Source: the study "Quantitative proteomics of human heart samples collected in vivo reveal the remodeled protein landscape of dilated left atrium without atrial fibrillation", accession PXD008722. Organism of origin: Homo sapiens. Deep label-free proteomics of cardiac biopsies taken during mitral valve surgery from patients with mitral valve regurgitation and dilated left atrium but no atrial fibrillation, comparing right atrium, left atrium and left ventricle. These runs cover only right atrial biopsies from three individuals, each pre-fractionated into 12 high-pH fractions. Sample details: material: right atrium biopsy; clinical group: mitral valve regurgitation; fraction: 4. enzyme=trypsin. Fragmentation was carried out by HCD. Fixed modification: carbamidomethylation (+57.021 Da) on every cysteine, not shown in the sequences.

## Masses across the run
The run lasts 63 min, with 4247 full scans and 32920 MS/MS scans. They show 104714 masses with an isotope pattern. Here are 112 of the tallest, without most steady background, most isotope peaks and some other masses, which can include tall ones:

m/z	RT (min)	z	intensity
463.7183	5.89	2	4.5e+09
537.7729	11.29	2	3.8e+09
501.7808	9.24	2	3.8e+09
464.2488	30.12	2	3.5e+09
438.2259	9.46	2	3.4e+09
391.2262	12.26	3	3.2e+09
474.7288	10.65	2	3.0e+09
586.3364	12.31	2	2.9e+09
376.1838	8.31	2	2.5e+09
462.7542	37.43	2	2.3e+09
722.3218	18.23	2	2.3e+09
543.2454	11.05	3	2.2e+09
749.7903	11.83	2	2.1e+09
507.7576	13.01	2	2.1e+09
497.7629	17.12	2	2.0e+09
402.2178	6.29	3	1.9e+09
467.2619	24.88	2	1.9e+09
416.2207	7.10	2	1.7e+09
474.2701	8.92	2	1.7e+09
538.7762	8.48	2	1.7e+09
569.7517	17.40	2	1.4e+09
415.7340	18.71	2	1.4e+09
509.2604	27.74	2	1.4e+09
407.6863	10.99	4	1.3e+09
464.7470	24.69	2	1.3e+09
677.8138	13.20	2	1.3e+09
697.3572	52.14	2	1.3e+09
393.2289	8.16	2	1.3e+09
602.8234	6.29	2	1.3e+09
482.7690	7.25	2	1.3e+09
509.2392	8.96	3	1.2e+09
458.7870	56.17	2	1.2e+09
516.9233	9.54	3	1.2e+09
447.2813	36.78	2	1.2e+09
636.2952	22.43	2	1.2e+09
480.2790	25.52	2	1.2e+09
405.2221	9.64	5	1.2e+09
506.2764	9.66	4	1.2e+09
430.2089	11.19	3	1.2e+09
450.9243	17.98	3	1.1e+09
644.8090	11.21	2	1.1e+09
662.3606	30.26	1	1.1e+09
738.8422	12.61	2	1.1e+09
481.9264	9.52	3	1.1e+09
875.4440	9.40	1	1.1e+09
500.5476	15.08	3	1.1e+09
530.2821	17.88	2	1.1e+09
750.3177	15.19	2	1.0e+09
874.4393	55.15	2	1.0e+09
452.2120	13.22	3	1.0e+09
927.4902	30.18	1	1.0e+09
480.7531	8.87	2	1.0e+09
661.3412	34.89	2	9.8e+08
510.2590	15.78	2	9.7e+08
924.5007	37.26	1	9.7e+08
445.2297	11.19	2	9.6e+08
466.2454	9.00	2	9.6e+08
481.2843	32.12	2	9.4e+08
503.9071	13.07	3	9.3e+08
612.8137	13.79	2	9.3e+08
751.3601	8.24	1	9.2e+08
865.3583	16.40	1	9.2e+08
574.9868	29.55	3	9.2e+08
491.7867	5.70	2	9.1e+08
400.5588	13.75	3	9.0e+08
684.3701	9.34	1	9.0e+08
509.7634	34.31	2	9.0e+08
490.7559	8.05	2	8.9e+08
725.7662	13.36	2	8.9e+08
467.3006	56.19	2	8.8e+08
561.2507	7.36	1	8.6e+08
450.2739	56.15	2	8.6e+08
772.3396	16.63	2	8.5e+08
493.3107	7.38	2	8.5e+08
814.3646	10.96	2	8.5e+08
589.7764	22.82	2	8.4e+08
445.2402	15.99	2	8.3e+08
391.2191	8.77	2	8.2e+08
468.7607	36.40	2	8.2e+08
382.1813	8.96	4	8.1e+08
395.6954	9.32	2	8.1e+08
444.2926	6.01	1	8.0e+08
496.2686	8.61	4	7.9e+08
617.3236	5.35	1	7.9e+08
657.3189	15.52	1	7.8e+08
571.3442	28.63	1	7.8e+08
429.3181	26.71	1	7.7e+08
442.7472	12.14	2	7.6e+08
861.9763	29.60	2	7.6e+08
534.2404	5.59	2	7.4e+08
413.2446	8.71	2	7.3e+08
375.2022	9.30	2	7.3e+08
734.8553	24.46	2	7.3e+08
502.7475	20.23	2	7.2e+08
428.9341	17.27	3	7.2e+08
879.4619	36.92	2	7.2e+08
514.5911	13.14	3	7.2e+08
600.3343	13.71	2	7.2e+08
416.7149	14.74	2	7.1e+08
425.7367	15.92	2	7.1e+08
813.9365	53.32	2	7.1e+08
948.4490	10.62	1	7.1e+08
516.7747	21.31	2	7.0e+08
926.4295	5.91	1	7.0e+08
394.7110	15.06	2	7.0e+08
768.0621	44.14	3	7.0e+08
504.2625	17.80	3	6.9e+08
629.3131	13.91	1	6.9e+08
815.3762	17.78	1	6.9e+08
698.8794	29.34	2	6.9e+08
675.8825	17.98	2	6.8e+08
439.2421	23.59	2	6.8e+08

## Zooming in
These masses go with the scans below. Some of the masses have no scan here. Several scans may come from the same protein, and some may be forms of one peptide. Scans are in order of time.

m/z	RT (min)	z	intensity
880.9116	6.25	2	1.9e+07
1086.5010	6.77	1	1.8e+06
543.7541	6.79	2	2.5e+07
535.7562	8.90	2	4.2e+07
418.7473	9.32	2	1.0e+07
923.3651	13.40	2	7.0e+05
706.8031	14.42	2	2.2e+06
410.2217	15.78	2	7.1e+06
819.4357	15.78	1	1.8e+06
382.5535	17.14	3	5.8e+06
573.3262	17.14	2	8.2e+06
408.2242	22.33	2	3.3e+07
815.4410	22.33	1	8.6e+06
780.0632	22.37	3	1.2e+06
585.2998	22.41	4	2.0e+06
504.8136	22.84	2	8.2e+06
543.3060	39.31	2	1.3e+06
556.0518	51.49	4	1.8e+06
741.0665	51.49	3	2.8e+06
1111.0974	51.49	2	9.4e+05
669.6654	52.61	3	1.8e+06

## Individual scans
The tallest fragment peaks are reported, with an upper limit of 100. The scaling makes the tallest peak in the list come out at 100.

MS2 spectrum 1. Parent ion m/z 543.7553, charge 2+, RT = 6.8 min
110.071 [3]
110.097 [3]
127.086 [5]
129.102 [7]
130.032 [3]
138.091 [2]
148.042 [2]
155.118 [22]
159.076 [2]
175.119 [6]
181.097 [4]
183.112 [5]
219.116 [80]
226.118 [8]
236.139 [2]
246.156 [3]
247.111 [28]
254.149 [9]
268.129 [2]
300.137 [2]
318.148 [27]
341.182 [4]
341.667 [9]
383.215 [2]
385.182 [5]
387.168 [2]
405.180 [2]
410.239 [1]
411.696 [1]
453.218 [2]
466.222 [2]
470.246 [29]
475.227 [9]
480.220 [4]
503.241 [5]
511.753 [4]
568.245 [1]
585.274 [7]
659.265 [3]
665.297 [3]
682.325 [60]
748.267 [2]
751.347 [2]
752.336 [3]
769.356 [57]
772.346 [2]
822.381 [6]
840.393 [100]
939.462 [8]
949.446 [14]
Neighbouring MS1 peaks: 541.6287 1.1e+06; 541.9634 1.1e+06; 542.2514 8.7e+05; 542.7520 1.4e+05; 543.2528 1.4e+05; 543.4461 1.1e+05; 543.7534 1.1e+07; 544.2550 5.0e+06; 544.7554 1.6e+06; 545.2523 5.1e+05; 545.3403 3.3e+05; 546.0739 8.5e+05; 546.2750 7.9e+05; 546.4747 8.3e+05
Sequence: M(ox)VASPDSHAR (almost certain, 99%)
Ion assignments: 110.071 imm(H), 159.076 AS internal, 175.119 y1, 183.112 b2-CH4SO, 219.116 a2, 246.156 y2, 247.111 b2, 254.149 b3-CH4SO, 300.137 b3-H2O, 318.148 b3, 341.182 b4-CH4SO, 341.667 y6²⁺, 383.215 y3, 385.182 y7²⁺, 387.168 b4-H2O, 405.180 b4, 411.696 y8-H2O²⁺, 453.218 y4-NH3, 470.246 y4, 511.753 precursor-CH4SO²⁺, 568.245 y5-NH3, 585.274 y5, 665.297 y6-NH3, 682.325 y6, 751.347 y7-H2O, 752.336 y7-NH3, 769.356 y7, 822.381 y8-H2O, 840.393 y8, 939.462 y9

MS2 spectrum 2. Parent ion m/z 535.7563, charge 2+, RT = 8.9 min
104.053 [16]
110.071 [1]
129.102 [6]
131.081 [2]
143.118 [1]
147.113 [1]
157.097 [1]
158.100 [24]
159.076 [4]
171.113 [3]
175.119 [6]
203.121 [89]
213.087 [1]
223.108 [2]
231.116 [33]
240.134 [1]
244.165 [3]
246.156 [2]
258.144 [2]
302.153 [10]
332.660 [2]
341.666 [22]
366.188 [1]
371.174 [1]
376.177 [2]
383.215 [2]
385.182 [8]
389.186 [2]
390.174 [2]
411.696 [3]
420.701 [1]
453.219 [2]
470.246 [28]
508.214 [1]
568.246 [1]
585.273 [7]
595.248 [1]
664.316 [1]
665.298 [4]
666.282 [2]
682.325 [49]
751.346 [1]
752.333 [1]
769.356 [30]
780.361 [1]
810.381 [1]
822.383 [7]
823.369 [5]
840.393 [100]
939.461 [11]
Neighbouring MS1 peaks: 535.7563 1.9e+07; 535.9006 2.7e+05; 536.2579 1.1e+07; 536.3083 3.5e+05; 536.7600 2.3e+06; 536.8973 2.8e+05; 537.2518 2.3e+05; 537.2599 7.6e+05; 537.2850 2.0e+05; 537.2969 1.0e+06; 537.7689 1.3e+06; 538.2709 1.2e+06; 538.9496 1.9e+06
Compared with scan 1, this peptide measures about 16.00 Da lighter. Recurring here: that scan's y4, y5, y6, y6²⁺, y7, y7²⁺, y8 and y9. Shifted by that mass: scan 1's b2 to 231.116, b3 to 302.153, b4 to 389.186.
Sequence: MVASPDSHAR (almost certain, 99%)
Ion assignments: 104.053 imm(M), 110.071 imm(H), 131.081 AS-CO internal, 143.118 VA-CO internal, 159.076 AS internal, 171.113 VA internal, 175.119 y1, 203.121 a2, 213.087 PD internal, 231.116 b2, 240.134 VAS-H2O internal, 246.156 y2, 258.144 VAS internal, 302.153 b3, 332.660 y6-H2O²⁺, 341.666 y6²⁺, 366.188 y3-NH3, 371.174 b4-H2O, 376.177 y7-H2O²⁺, 383.215 y3, 385.182 y7²⁺, 389.186 b4, 411.696 y8-H2O²⁺, 420.701 y8²⁺, 453.219 y4-NH3, 470.246 y4, 508.214 PDSHA internal, 568.246 y5-NH3, 585.273 y5, 664.316 y6-H2O, 665.298 y6-NH3, 682.325 y6, 751.346 y7-H2O, 752.333 y7-NH3, 769.356 y7, 822.383 y8-H2O, 823.369 y8-NH3, 840.393 y8, 939.461 y9

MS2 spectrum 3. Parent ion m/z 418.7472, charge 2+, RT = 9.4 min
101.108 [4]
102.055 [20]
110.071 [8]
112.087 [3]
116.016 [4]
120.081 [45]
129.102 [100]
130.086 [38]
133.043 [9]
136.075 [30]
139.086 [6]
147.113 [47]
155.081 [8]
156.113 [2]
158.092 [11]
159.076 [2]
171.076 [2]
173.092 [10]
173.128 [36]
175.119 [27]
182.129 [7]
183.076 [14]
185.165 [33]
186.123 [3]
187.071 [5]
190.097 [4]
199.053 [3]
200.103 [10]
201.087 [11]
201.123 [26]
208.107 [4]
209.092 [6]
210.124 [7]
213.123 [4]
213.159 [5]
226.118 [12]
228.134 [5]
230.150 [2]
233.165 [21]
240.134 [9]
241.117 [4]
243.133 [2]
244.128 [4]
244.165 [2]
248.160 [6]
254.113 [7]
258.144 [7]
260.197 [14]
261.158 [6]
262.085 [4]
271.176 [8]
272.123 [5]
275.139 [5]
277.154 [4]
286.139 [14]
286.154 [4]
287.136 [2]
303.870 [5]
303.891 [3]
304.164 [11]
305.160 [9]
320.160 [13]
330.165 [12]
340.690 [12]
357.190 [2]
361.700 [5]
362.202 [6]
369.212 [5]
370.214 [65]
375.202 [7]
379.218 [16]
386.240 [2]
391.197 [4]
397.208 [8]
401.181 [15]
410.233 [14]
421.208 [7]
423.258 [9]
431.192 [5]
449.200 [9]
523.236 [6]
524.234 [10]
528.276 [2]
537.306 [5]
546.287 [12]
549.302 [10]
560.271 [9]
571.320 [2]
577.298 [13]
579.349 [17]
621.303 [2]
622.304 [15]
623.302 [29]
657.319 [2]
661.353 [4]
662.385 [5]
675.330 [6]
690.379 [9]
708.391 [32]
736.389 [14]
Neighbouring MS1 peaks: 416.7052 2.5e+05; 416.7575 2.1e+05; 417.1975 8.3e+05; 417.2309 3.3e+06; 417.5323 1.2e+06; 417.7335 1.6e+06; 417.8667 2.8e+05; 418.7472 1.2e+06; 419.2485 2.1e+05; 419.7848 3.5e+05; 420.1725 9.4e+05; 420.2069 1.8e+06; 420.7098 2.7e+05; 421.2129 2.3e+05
Sequence: KEGVYIK (almost certain, 99%)
Ion assignments: 101.108 a1, 102.055 imm(E), 129.102 y1-H2O, 130.086 y1-NH3, 136.075 imm(Y), 147.113 y1, 230.150 a2, 240.134 b2-H2O, 241.117 b2-NH3, 258.144 b2, 260.197 y2, 286.139 EGV internal, 320.160 GVY internal, 397.208 b4-NH3, 410.233 precursor-NH3²⁺, 423.258 y3, 449.200 EGVY internal, 549.302 a5, 560.271 b5-NH3, 577.298 b5, 579.349 y5, 662.385 a6, 690.379 b6, 708.391 y6

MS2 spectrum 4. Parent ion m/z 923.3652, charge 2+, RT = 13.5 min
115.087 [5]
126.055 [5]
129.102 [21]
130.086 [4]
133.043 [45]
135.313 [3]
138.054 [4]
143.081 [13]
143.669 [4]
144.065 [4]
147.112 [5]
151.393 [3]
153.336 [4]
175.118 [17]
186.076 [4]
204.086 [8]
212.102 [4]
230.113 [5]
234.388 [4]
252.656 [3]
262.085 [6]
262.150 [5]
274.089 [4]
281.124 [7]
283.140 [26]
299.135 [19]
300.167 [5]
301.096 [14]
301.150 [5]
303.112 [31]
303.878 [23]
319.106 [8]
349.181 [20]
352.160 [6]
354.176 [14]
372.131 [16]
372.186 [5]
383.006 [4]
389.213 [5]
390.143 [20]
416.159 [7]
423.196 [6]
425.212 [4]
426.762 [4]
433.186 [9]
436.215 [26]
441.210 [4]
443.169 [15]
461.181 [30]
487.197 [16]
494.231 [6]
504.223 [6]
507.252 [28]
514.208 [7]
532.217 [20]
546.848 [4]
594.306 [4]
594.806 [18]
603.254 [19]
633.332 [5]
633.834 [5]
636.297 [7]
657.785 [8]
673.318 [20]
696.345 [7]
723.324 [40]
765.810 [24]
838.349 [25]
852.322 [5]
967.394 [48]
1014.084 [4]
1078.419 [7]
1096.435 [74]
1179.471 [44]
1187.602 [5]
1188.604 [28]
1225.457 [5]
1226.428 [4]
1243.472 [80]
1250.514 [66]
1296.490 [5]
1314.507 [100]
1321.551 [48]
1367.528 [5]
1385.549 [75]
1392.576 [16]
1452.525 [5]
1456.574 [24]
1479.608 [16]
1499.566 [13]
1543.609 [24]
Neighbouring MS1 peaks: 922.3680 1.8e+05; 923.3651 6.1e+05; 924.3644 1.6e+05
Sequence: AACSAAAM(ox)EEDSEASSSR (almost certain, 99%)
Ion assignments: 115.087 a2, 133.043 imm(C(cam)), 143.081 b2, 175.118 y1, 212.102 SAA-H2O internal, 230.113 SAA internal, 262.150 y2, 301.096 ACS-H2O internal, 301.150 SAAA internal, 303.112 b3, 319.106 ACS internal, 349.181 y3, 372.131 b4-H2O, 390.143 b4, 433.186 a5, 436.215 y4, 443.169 b5-H2O, 461.181 b5, 504.223 a6, 507.252 y5, 514.208 b6-H2O, 532.217 b6, 603.254 b7, 636.297 y6, 723.324 y7, 838.349 y8, 852.322 y16²⁺, 967.394 y9, 1078.419 y10-H2O, 1096.435 y10, 1179.471 y11-CH4SO, 1225.457 y11-H2O, 1243.472 y11, 1250.514 y12-CH4SO, 1296.490 y12-H2O, 1314.507 y12, 1321.551 y13-CH4SO, 1367.528 y13-H2O, 1385.549 y13, 1392.576 y14-CH4SO, 1456.574 y14, 1479.608 y15-CH4SO, 1543.609 y15

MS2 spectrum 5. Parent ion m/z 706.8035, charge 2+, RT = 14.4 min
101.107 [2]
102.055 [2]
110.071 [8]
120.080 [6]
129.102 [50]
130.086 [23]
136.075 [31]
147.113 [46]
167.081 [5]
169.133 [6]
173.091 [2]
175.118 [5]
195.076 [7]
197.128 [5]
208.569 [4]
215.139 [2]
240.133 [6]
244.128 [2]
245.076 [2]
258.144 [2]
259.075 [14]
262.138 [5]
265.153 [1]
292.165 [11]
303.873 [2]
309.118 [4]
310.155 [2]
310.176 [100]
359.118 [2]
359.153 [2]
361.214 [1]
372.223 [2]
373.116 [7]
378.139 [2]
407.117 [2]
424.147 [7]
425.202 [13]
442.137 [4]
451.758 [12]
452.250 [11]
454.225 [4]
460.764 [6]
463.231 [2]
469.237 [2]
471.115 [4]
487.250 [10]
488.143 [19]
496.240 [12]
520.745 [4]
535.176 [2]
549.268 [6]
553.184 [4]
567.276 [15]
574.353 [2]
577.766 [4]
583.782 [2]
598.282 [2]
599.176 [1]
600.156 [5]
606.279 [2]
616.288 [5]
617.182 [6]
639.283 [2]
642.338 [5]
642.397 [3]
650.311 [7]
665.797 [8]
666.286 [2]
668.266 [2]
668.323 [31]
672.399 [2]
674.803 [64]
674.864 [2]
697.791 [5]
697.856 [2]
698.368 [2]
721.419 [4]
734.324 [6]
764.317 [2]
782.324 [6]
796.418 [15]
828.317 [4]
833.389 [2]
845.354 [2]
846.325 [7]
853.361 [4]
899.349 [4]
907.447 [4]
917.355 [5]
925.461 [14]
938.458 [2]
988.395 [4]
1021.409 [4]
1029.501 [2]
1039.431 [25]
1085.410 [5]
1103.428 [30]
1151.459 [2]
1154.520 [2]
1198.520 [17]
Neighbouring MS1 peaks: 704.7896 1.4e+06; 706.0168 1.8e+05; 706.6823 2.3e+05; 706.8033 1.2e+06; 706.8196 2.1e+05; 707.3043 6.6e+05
Sequence: (pyro)-QM(ox)NDEKTAADYK (almost certain, 99%)
Ion assignments: 101.107 imm(K), 102.055 imm(E), 129.102 y1-H2O, 130.086 y1-NH3, 136.075 imm(Y), 147.113 y1, 173.091 TA internal, 195.076 b2-CH4SO, 240.133 EK-H2O internal, 244.128 TAA internal, 245.076 DE internal, 258.144 EK internal, 259.075 b2, 292.165 y2-H2O, 309.118 b3-CH4SO, 310.176 y2, 359.118 NDE internal, 359.153 TAAD internal, 372.223 KTAA internal, 373.116 b3, 424.147 b4-CH4SO, 425.202 y3, 454.225 y8-H2O²⁺, 463.231 y8²⁺, 471.115 b4-NH3, 488.143 b4, 496.240 y4, 520.745 y9²⁺, 549.268 y5-H2O, 553.184 b5-CH4SO, 567.276 y5, 577.766 y10²⁺, 599.176 b5-H2O, 600.156 b5-NH3, 617.182 b5, 650.311 y6-H2O, 668.323 y6, 674.803 precursor-CH4SO²⁺, 697.791 precursor-H2O²⁺, 782.324 b7-CH4SO, 796.418 y7, 828.317 b7-H2O, 846.325 b7, 853.361 b8-CH4SO, 899.349 b8-H2O, 907.447 y8-H2O, 917.355 b8, 925.461 y8, 988.395 b9, 1039.431 b10-CH4SO, 1085.410 b10-H2O, 1103.428 b10, 1154.520 y10

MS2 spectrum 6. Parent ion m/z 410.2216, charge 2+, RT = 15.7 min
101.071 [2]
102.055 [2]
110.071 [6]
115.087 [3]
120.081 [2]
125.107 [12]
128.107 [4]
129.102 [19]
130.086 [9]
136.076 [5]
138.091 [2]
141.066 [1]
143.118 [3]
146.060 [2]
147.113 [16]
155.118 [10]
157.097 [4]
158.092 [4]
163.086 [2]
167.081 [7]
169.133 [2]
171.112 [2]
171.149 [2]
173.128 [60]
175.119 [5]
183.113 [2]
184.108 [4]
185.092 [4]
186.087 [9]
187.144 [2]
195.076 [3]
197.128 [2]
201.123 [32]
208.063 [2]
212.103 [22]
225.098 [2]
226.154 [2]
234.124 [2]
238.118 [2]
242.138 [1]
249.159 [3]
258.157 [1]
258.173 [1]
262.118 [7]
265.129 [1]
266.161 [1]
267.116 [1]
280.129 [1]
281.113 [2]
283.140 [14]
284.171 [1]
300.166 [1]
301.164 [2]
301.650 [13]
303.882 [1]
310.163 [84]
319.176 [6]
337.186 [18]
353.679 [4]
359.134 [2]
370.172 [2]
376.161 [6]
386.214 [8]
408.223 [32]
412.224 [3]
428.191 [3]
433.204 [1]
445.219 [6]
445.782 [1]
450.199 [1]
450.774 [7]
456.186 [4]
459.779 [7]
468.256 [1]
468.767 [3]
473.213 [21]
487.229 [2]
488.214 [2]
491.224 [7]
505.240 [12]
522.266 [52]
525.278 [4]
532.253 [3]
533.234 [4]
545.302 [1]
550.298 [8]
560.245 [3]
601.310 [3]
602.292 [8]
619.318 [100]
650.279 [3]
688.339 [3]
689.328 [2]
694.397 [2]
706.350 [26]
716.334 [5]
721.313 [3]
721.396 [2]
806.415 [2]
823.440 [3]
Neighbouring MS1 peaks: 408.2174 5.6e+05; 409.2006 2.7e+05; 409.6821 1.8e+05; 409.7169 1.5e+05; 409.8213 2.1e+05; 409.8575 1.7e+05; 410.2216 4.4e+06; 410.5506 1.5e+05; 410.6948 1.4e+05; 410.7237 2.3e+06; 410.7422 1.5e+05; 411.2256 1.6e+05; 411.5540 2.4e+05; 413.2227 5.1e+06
Sequence: LSPNAW(kyn)K (highly likely, 90%)
Ion assignments: 129.102 y1-H2O, 130.086 y1-NH3, 147.113 y1, 157.097 SP-CO internal, 158.092 NA-CO internal, 167.081 SP-H2O internal, 173.128 a2, 183.113 b2-H2O, 184.108 PN-CO internal, 185.092 SP internal, 186.087 NA internal, 201.123 b2, 212.103 PN internal, 234.124 AW(kyn)-CO internal, 262.118 AW(kyn) internal, 283.140 PNA internal, 301.650 y5-NH3²⁺, 310.163 y5²⁺, 319.176 y2-H2O, 337.186 y2, 353.679 y6²⁺, 370.172 SPNA internal, 376.161 NAW(kyn) internal, 408.223 y3, 473.213 PNAW(kyn) internal, 505.240 y4-NH3, 522.266 y4, 602.292 y5-NH3, 619.318 y5, 688.339 y6-H2O, 689.328 y6-NH3, 706.350 y6

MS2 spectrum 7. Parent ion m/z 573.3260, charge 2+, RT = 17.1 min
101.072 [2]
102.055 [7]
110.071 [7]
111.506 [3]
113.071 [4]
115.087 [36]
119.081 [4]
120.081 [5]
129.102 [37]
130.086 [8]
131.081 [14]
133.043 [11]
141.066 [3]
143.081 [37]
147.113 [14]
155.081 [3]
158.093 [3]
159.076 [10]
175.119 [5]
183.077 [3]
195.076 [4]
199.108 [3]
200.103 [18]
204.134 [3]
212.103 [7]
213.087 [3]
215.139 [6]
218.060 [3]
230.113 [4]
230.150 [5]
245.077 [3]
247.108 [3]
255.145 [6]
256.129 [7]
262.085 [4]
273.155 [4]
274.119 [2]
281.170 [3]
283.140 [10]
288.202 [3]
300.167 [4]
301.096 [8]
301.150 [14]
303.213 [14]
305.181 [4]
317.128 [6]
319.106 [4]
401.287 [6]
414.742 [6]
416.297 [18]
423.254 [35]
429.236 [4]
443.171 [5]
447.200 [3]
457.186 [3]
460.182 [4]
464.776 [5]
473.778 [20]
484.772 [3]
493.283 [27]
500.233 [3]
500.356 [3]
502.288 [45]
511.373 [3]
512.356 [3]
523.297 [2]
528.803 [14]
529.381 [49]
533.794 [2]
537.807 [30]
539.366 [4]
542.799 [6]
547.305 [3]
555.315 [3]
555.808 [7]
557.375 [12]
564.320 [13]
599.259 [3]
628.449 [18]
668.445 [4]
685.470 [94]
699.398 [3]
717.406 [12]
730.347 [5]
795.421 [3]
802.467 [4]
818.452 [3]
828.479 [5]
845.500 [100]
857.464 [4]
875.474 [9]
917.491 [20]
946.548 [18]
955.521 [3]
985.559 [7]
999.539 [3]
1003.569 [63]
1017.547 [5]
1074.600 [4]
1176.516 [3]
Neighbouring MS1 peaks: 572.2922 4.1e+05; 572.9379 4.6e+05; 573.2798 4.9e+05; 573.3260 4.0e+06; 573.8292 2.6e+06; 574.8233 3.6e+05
Sequence: AAGTCGVLLRK (almost certain, 99%)
Ion assignments: 115.087 a2, 129.102 y1-H2O, 130.086 y1-NH3, 131.081 GT-CO internal, 133.043 imm(C(cam)), 141.066 GT-H2O internal, 143.081 b2, 147.113 y1, 159.076 GT internal, 200.103 b3, 212.103 AGT-H2O internal, 218.060 CG internal, 230.113 AGT internal, 262.085 TC internal, 273.155 a4, 283.140 b4-H2O, 301.096 GTC-H2O internal, 301.150 b4, 303.213 y2, 317.128 CGV internal, 319.106 GTC internal, 414.742 y7-NH3²⁺, 416.297 y3, 423.254 y7²⁺, 443.171 b5-H2O, 464.776 y8-H2O²⁺, 473.778 y8²⁺, 493.283 y9-H2O²⁺, 502.288 y9²⁺, 511.373 y4-H2O, 512.356 y4-NH3, 528.803 y10-H2O²⁺, 529.381 y4, 537.807 y10²⁺, 564.320 precursor-H2O²⁺, 599.259 b7-H2O, 628.449 y5, 668.445 y6-NH3, 685.470 y6, 730.347 b8, 828.479 y7-NH3, 845.500 y7, 946.548 y8, 985.559 y9-H2O, 999.539 b10, 1003.569 y9, 1074.600 y10
Probable second peptide in the scan: TKDGVVEITGK, 2+, precursor 573.82. Ions: 204.134 y2, 230.150 b2, 305.181 y3, 547.305 y5, 802.467 y8, 917.491 y9

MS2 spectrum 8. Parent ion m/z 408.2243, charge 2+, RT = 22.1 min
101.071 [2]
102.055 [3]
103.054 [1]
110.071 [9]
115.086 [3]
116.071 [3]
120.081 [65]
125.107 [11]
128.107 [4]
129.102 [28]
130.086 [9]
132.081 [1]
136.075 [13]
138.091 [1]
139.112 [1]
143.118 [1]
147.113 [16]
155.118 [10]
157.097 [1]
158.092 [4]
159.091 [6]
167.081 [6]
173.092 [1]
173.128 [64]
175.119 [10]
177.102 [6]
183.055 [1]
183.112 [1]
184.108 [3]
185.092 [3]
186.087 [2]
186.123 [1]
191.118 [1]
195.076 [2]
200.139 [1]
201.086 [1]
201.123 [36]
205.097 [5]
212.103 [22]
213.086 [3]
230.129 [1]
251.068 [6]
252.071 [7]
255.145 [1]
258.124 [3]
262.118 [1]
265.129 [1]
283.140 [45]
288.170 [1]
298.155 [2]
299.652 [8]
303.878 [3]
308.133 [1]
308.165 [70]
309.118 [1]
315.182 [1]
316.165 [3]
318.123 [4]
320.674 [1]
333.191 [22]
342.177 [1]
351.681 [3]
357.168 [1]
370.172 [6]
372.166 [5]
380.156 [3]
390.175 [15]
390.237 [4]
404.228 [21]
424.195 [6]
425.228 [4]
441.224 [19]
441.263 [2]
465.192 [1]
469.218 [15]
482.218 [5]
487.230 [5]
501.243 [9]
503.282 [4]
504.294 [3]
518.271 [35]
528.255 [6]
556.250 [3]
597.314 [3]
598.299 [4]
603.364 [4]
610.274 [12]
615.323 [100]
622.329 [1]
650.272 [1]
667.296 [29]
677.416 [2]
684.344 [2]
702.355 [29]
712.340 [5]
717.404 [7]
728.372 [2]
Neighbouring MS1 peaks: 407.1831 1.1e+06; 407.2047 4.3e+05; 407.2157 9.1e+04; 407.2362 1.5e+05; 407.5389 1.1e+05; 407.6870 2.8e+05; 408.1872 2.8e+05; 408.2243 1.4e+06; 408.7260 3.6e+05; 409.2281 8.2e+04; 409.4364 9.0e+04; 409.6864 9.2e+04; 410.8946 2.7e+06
Relative to scan 6, the neutral mass is about 3.99 Da lighter. Recurring here: that scan's b2 and y1. Moved by the same mass, divided by the ion's charge: that scan's y2 to 333.191, y3 to 404.228, y4 to 518.271, y5 to 615.323, y5²⁺ to 308.165.
Sequence: LSPNAWK (almost certain, 99%)
Ion assignments: 129.102 y1-H2O, 130.086 y1-NH3, 147.113 y1, 157.097 SP-CO internal, 158.092 NA-CO internal, 159.091 imm(W), 167.081 SP-H2O internal, 173.128 a2, 183.112 b2-H2O, 184.108 PN-CO internal, 185.092 SP internal, 186.087 NA internal, 201.123 b2, 212.103 PN internal, 230.129 AW-CO internal, 258.124 AW internal, 283.140 PNA internal, 299.652 y5-NH3²⁺, 308.165 y5²⁺, 315.182 y2-H2O, 316.165 y2-NH3, 333.191 y2, 351.681 y6²⁺, 370.172 SPNA internal, 372.166 NAW internal, 404.228 y3, 469.218 PNAW internal, 501.243 y4-NH3, 518.271 y4, 598.299 y5-NH3, 615.323 y5, 684.344 y6-H2O, 702.355 y6

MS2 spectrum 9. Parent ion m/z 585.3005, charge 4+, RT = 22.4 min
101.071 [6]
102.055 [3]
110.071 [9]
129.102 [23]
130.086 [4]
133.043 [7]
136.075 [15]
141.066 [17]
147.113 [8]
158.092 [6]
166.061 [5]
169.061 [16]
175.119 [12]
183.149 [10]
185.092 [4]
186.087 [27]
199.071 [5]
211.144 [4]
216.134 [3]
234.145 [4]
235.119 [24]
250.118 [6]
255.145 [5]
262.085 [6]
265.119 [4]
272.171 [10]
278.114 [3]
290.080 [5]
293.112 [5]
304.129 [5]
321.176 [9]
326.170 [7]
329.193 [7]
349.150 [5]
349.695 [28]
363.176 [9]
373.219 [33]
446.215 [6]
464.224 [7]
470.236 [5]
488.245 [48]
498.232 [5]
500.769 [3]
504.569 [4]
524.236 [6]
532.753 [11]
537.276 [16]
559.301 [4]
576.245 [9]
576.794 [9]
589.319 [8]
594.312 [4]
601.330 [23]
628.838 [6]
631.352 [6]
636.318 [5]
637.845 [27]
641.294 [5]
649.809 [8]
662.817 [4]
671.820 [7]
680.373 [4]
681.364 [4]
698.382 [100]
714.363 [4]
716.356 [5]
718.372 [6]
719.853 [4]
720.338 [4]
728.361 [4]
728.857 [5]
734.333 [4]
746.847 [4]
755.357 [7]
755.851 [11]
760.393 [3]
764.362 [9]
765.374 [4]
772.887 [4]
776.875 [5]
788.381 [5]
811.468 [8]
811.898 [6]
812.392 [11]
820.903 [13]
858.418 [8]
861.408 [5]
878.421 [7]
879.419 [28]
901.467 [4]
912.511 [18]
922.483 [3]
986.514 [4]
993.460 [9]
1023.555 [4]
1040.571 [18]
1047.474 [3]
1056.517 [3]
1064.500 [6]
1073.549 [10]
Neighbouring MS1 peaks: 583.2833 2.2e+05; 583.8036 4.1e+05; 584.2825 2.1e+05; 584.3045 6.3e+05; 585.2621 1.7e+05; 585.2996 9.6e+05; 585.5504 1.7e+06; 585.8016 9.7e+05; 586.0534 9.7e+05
Sequence: ANYEQSKKDPHQTLPLDTPR (almost certain, 99%)
Ion assignments: 101.071 imm(Q), 102.055 imm(E), 110.071 imm(H), 136.075 imm(Y), 158.092 a2, 169.061 b2-NH3, 175.119 y1, 183.149 LP-CO internal, 186.087 b2, 211.144 LP internal, 216.134 SK internal, 235.119 PH internal, 250.118 NY-CO internal, 255.145 y2-NH3, 265.119 YE-CO internal, 272.171 y2, 278.114 NY internal, 293.112 YE internal, 326.170 PLD internal, 349.150 b3, 349.695 y6²⁺, 363.176 PHQ internal, 373.219 y3, 464.224 PHQT internal, 470.236 y4-H2O, 488.245 y4, 524.236 b9-NH3²⁺, 532.753 b9²⁺, 589.319 y10²⁺, 601.330 y5, 628.838 y11-H2O²⁺, 637.845 y11²⁺, 641.294 b11-NH3²⁺, 649.809 b11²⁺, 680.373 y6-H2O, 698.382 y6, 718.372 y18³⁺, 755.357 b13-H2O²⁺, 755.851 b13-NH3²⁺, 764.362 b13²⁺, 811.468 y7, 811.898 b14-H2O²⁺, 812.392 b14-NH3²⁺, 820.903 b14²⁺, 912.511 y8, 922.483 y16-NH3²⁺, 986.514 y17-H2O²⁺, 1023.555 y9-NH3, 1040.571 y9, 1047.474 b9-NH3, 1064.500 b9

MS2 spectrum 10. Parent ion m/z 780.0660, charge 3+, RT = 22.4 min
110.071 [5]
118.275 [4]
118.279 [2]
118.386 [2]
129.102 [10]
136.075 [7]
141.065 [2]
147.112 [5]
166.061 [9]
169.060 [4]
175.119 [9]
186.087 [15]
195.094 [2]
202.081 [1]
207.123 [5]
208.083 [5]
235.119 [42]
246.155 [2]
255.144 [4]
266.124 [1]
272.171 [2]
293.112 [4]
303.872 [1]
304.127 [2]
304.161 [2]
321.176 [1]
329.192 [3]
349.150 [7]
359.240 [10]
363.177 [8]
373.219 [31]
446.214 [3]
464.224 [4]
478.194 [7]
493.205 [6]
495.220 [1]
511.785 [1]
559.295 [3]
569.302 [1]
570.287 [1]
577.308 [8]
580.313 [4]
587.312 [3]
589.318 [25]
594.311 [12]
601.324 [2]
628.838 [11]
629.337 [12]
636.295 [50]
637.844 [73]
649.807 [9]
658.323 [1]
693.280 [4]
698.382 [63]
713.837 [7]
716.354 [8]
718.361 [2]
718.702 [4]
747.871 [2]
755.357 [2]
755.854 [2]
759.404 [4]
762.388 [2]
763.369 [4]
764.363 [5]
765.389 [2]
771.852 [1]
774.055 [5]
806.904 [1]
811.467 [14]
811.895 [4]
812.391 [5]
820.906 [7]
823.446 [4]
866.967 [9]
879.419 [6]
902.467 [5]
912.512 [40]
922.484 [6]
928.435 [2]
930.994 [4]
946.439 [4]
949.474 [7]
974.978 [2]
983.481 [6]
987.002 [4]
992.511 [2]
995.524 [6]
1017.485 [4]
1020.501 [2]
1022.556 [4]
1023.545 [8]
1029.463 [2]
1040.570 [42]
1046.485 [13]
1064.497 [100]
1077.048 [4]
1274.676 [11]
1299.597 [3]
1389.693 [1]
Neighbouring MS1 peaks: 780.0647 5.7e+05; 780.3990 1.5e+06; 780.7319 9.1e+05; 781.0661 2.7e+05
The same neutral mass as scan 9, at another charge and at about the same time. Recurring here: scan 9's y3, y5, y6, y7, y8, y9, y10²⁺ and y11²⁺.
Sequence: ANYEQSKKDPHQTLPLDTPR (almost certain, 99%)
Ion assignments: 110.071 imm(H), 136.075 imm(Y), 169.060 b2-NH3, 175.119 y1, 186.087 b2, 207.123 PH-CO internal, 235.119 PH internal, 255.144 y2-NH3, 266.124 HQ internal, 272.171 y2, 293.112 YE internal, 349.150 b3, 363.177 PHQ internal, 373.219 y3, 464.224 PHQT internal, 478.194 b4, 511.785 y9-H2O²⁺, 577.308 PHQTL internal, 580.313 y10-H2O²⁺, 589.318 y10²⁺, 601.324 y5, 628.838 y11-H2O²⁺, 629.337 y11-NH3²⁺, 637.844 y11²⁺, 649.807 b11²⁺, 693.280 b6, 698.382 y6, 713.837 b12²⁺, 755.357 b13-H2O²⁺, 755.854 b13-NH3²⁺, 759.404 y13²⁺, 764.363 b13²⁺, 774.055 precursor-H2O³⁺, 811.467 y7, 811.895 b14-H2O²⁺, 812.391 b14-NH3²⁺, 820.906 b14²⁺, 823.446 y14²⁺, 866.967 y15²⁺, 912.512 y8, 922.484 y16-NH3²⁺, 930.994 y16²⁺, 949.474 b8, 974.978 b17-NH3²⁺, 983.481 b17²⁺, 987.002 y17-NH3²⁺, 995.524 y17²⁺, 1022.556 y9-H2O, 1023.545 y9-NH3, 1040.570 y9, 1046.485 b9-H2O, 1064.497 b9, 1077.048 y18²⁺, 1274.676 y11

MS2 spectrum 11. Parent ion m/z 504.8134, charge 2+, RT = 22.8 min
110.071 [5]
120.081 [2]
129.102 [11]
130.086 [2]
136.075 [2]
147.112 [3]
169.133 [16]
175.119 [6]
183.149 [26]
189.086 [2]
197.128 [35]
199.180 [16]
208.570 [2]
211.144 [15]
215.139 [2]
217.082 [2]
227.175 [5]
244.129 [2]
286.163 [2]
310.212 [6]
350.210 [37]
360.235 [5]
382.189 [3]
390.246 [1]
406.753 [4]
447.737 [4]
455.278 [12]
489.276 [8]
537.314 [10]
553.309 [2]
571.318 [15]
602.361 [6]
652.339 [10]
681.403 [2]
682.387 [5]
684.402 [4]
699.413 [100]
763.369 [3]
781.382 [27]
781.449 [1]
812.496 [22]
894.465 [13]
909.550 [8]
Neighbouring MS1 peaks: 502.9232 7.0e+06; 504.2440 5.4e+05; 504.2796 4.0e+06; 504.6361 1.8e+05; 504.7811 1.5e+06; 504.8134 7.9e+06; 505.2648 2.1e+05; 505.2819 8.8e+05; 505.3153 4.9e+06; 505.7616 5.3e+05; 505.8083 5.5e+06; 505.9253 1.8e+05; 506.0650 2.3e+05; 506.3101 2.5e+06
Sequence: VPLPIEGRK (almost certain, 99%)
Ion assignments: 129.102 y1-H2O, 130.086 y1-NH3, 147.112 y1, 169.133 a2, 183.149 PL-CO internal, 197.128 b2, 211.144 PL internal, 310.212 b3, 350.210 y6²⁺, 360.235 y3, 406.753 y7²⁺, 455.278 y8²⁺, 489.276 y4, 553.309 PIEGR internal, 602.361 y5, 681.403 y6-H2O, 682.387 y6-NH3, 699.413 y6, 812.496 y7, 909.550 y8

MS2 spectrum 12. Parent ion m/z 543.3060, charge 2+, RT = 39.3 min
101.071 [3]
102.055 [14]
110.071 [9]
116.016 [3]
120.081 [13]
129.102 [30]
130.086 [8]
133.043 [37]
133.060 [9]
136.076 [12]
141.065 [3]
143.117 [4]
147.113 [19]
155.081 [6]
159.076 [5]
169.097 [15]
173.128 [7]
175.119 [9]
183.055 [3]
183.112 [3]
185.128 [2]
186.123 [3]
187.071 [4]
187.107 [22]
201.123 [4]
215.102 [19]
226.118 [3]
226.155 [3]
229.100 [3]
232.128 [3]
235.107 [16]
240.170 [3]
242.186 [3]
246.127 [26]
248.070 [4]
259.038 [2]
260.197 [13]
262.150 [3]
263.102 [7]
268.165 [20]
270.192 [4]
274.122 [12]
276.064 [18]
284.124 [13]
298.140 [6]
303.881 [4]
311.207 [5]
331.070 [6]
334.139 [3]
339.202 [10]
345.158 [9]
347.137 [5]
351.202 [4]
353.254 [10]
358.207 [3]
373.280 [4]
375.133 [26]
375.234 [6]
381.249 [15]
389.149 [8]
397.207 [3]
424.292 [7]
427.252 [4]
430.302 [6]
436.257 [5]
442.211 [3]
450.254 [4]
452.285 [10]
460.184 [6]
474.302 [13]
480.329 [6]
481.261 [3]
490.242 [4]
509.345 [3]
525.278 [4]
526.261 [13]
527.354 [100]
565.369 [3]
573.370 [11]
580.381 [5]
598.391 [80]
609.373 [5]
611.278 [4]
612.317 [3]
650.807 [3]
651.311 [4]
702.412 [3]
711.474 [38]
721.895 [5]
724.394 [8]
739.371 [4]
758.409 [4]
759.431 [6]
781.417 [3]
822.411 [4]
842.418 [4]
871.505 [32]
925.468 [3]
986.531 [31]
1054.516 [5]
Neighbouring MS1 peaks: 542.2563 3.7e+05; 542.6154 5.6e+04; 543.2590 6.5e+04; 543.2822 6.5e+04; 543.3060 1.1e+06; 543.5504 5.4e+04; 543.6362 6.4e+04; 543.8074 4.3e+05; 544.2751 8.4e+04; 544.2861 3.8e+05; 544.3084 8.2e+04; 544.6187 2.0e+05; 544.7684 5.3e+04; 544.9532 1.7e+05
Sequence: VN(deam)CLAPGLIK (almost certain, 99%)
Ion assignments: 129.102 y1-H2O, 130.086 y1-NH3, 133.043 imm(C(cam)), 147.113 y1, 155.081 PG internal, 169.097 AP internal, 185.128 LA internal, 187.107 a2, 215.102 b2, 226.118 APG internal, 242.186 y2-H2O, 246.127 CL-CO internal, 248.070 N(deam)C-CO internal, 260.197 y2, 268.165 PGL internal, 274.122 CL internal, 276.064 N(deam)C internal, 339.202 LAPG internal, 345.158 CLA internal, 347.137 a3, 373.280 y3, 375.133 b3, 381.249 PGLI internal, 389.149 N(deam)CL internal, 430.302 y4, 436.257 y8²⁺, 442.211 CLAP internal, 460.184 N(deam)CLA internal, 527.354 y5, 598.391 y6, 711.474 y7, 871.505 y8, 986.531 y9

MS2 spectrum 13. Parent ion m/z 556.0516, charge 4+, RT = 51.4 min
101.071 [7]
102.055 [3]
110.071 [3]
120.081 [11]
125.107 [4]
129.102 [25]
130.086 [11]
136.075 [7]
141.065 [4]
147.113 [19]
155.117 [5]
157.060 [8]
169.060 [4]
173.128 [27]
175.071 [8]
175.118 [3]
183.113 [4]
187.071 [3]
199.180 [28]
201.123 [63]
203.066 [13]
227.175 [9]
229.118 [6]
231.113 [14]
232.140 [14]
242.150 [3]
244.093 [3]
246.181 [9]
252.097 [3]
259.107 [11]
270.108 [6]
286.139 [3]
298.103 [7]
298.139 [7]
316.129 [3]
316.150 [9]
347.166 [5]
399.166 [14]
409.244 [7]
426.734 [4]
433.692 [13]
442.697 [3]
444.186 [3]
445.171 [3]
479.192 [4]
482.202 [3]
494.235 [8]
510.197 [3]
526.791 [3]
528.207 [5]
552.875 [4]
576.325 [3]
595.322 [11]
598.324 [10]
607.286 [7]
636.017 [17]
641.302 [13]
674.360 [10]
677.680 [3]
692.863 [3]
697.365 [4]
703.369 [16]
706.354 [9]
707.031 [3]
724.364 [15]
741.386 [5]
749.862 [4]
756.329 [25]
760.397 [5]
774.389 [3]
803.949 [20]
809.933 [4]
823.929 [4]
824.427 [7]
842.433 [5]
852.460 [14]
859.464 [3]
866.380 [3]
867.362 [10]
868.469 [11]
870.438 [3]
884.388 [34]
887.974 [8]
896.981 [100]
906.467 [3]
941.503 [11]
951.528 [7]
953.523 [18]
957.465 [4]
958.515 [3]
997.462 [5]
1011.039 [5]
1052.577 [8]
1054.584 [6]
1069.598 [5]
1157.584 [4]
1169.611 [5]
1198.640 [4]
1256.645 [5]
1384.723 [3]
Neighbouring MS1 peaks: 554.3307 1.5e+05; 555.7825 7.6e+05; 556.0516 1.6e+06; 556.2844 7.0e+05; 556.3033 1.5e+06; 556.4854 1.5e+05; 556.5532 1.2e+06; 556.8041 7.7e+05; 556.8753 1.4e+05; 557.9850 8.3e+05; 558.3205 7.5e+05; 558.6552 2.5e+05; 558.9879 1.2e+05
Sequence: LSDIGEGIREVTVKEWYVK (almost certain, 99%)
Ion assignments: 102.055 imm(E), 129.102 y1-H2O, 130.086 y1-NH3, 136.075 imm(Y), 147.113 y1, 169.060 GE-H2O internal, 173.128 a2, 175.071 SD-CO internal, 183.113 b2-H2O, 187.071 GE internal, 201.123 b2, 203.066 SD internal, 229.118 DI internal, 244.093 GEG internal, 246.181 y2, 286.139 DIG internal, 298.139 b3-H2O, 316.129 EW internal, 316.150 b3, 409.244 y3, 426.734 y6²⁺, 479.192 EWY internal, 526.791 y8²⁺, 576.325 y9²⁺, 595.322 y4, 598.324 y15³⁺, 607.286 KEWY internal, 636.017 y16³⁺, 674.360 y17³⁺, 703.369 y18³⁺, 706.354 y5-H2O, 724.364 y5, 803.949 y13²⁺, 852.460 y6, 859.464 y14-H2O²⁺, 868.469 y14²⁺, 887.974 y15-H2O²⁺, 896.981 y15²⁺, 941.503 b9, 951.528 y7, 953.523 y16²⁺, 1011.039 y17²⁺, 1052.577 y8, 1169.611 b11

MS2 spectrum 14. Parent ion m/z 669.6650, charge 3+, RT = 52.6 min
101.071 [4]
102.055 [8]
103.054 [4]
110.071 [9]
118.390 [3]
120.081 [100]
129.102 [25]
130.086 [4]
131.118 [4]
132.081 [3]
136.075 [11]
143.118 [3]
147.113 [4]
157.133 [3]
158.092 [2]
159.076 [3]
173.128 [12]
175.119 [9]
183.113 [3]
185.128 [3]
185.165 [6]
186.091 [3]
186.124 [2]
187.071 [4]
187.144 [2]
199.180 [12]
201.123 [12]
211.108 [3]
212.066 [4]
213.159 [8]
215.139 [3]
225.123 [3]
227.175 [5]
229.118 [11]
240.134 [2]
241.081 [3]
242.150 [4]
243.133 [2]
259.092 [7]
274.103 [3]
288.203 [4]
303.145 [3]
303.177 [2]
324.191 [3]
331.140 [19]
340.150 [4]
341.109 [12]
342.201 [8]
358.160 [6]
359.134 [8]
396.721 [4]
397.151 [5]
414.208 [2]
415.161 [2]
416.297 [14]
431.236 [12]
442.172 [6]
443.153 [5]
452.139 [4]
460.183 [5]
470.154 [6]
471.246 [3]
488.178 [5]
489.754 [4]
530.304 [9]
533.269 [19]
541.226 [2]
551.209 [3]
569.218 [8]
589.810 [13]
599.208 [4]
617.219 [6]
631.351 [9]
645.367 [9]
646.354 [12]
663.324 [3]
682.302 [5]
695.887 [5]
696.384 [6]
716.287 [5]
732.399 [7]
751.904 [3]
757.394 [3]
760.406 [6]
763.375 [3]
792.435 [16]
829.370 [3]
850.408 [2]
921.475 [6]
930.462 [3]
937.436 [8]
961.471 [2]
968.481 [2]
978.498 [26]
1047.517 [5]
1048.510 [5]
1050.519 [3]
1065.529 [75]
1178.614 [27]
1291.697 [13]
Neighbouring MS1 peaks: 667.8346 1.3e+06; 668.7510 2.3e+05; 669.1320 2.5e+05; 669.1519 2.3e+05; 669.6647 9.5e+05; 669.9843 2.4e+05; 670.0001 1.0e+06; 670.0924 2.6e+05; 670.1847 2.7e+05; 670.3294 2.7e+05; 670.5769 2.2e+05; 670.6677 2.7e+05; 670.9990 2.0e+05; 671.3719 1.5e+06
Sequence: FD(-h2o)GGEEVLISGEFNDLRK (more likely than not, 80%)
Ion assignments: 102.055 imm(E), 120.081 imm(F), 129.102 y1-H2O, 130.086 y1-NH3, 147.113 y1, 159.076 GE-CO internal, 173.128 IS-CO internal, 183.113 IS-H2O internal, 185.165 VL-CO internal, 187.071 GE internal, 199.180 LI-CO internal, 201.123 IS internal, 211.108 EV-H2O internal, 212.066 D(-h2o)GG internal, 213.159 VL internal, 227.175 LI internal, 229.118 EV internal, 241.081 EE-H2O internal, 259.092 EE internal, 274.103 SGE internal, 324.191 EVL-H2O internal, 331.140 a4, 340.150 EEV-H2O internal, 341.109 D(-h2o)GGE internal, 342.201 EVL internal, 358.160 EEV internal, 359.134 b4, 396.721 y6²⁺, 416.297 y3, 460.183 a5, 471.246 EEVL internal, 488.178 b5, 489.754 y8²⁺, 533.269 y9²⁺, 589.810 y10²⁺, 599.208 b6-H2O, 617.219 b6, 645.367 y5, 646.354 y11²⁺, 695.887 y12²⁺, 696.384 y12²⁺+i, 716.287 b7, 760.406 y13²⁺, 792.435 y6, 829.370 b8, 921.475 y7, 930.462 y17²⁺, 961.471 y8-NH3, 978.498 y8, 1047.517 y9-H2O, 1048.510 y9-NH3, 1065.529 y9, 1178.614 y10, 1291.697 y11

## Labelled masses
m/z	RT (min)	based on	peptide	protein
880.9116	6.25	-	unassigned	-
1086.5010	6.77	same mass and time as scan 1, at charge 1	M(ox)VASPDSHAR	SGCA
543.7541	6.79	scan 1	M(ox)VASPDSHAR	SGCA
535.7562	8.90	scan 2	MVASPDSHAR	SGCA
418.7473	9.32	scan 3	KEGVYIK	SGCA
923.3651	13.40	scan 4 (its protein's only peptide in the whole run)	AACSAAAM(ox)EEDSEASSSR	UBE3A (rests on one peptide)
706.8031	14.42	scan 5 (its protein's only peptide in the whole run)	(pyro)-QM(ox)NDEKTAADYK	NEDD8 (rests on one peptide)
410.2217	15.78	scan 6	LSPNAW(kyn)K	DECR1
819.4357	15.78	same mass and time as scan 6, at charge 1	LSPNAW(kyn)K	DECR1
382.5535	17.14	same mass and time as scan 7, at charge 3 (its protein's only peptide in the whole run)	AAGTCGVLLRK	MRPL2 (rests on one peptide)
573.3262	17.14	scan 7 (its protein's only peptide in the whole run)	AAGTCGVLLRK	MRPL2 (rests on one peptide)
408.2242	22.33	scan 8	LSPNAWK	DECR1
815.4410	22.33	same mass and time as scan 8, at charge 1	LSPNAWK	DECR1
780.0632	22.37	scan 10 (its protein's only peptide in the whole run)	ANYEQSKKDPHQTLPLDTPR	PLEKHA6 (rests on one peptide)
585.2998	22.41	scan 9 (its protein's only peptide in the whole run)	ANYEQSKKDPHQTLPLDTPR	PLEKHA6 (rests on one peptide)
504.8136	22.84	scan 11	VPLPIEGRK	SGCA
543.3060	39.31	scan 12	VN(deam)CLAPGLIK	DHRS4 (or a close relative)
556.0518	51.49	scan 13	LSDIGEGIREVTVKEWYVK	DBT
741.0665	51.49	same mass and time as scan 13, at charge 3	LSDIGEGIREVTVKEWYVK	DBT
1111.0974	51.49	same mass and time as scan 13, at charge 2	LSDIGEGIREVTVKEWYVK	DBT
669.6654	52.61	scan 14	FD(-h2o)GGEEVLISGEFNDLRK (uncertain)	DECR1, if the peptide is right

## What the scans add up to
- Scans 1, 2, 3 and 11: 3 peptides of Alpha-sarcoglycan (SGCA, Q16586). These scans cover residues 185-199 and 212-221 of its 387 residues.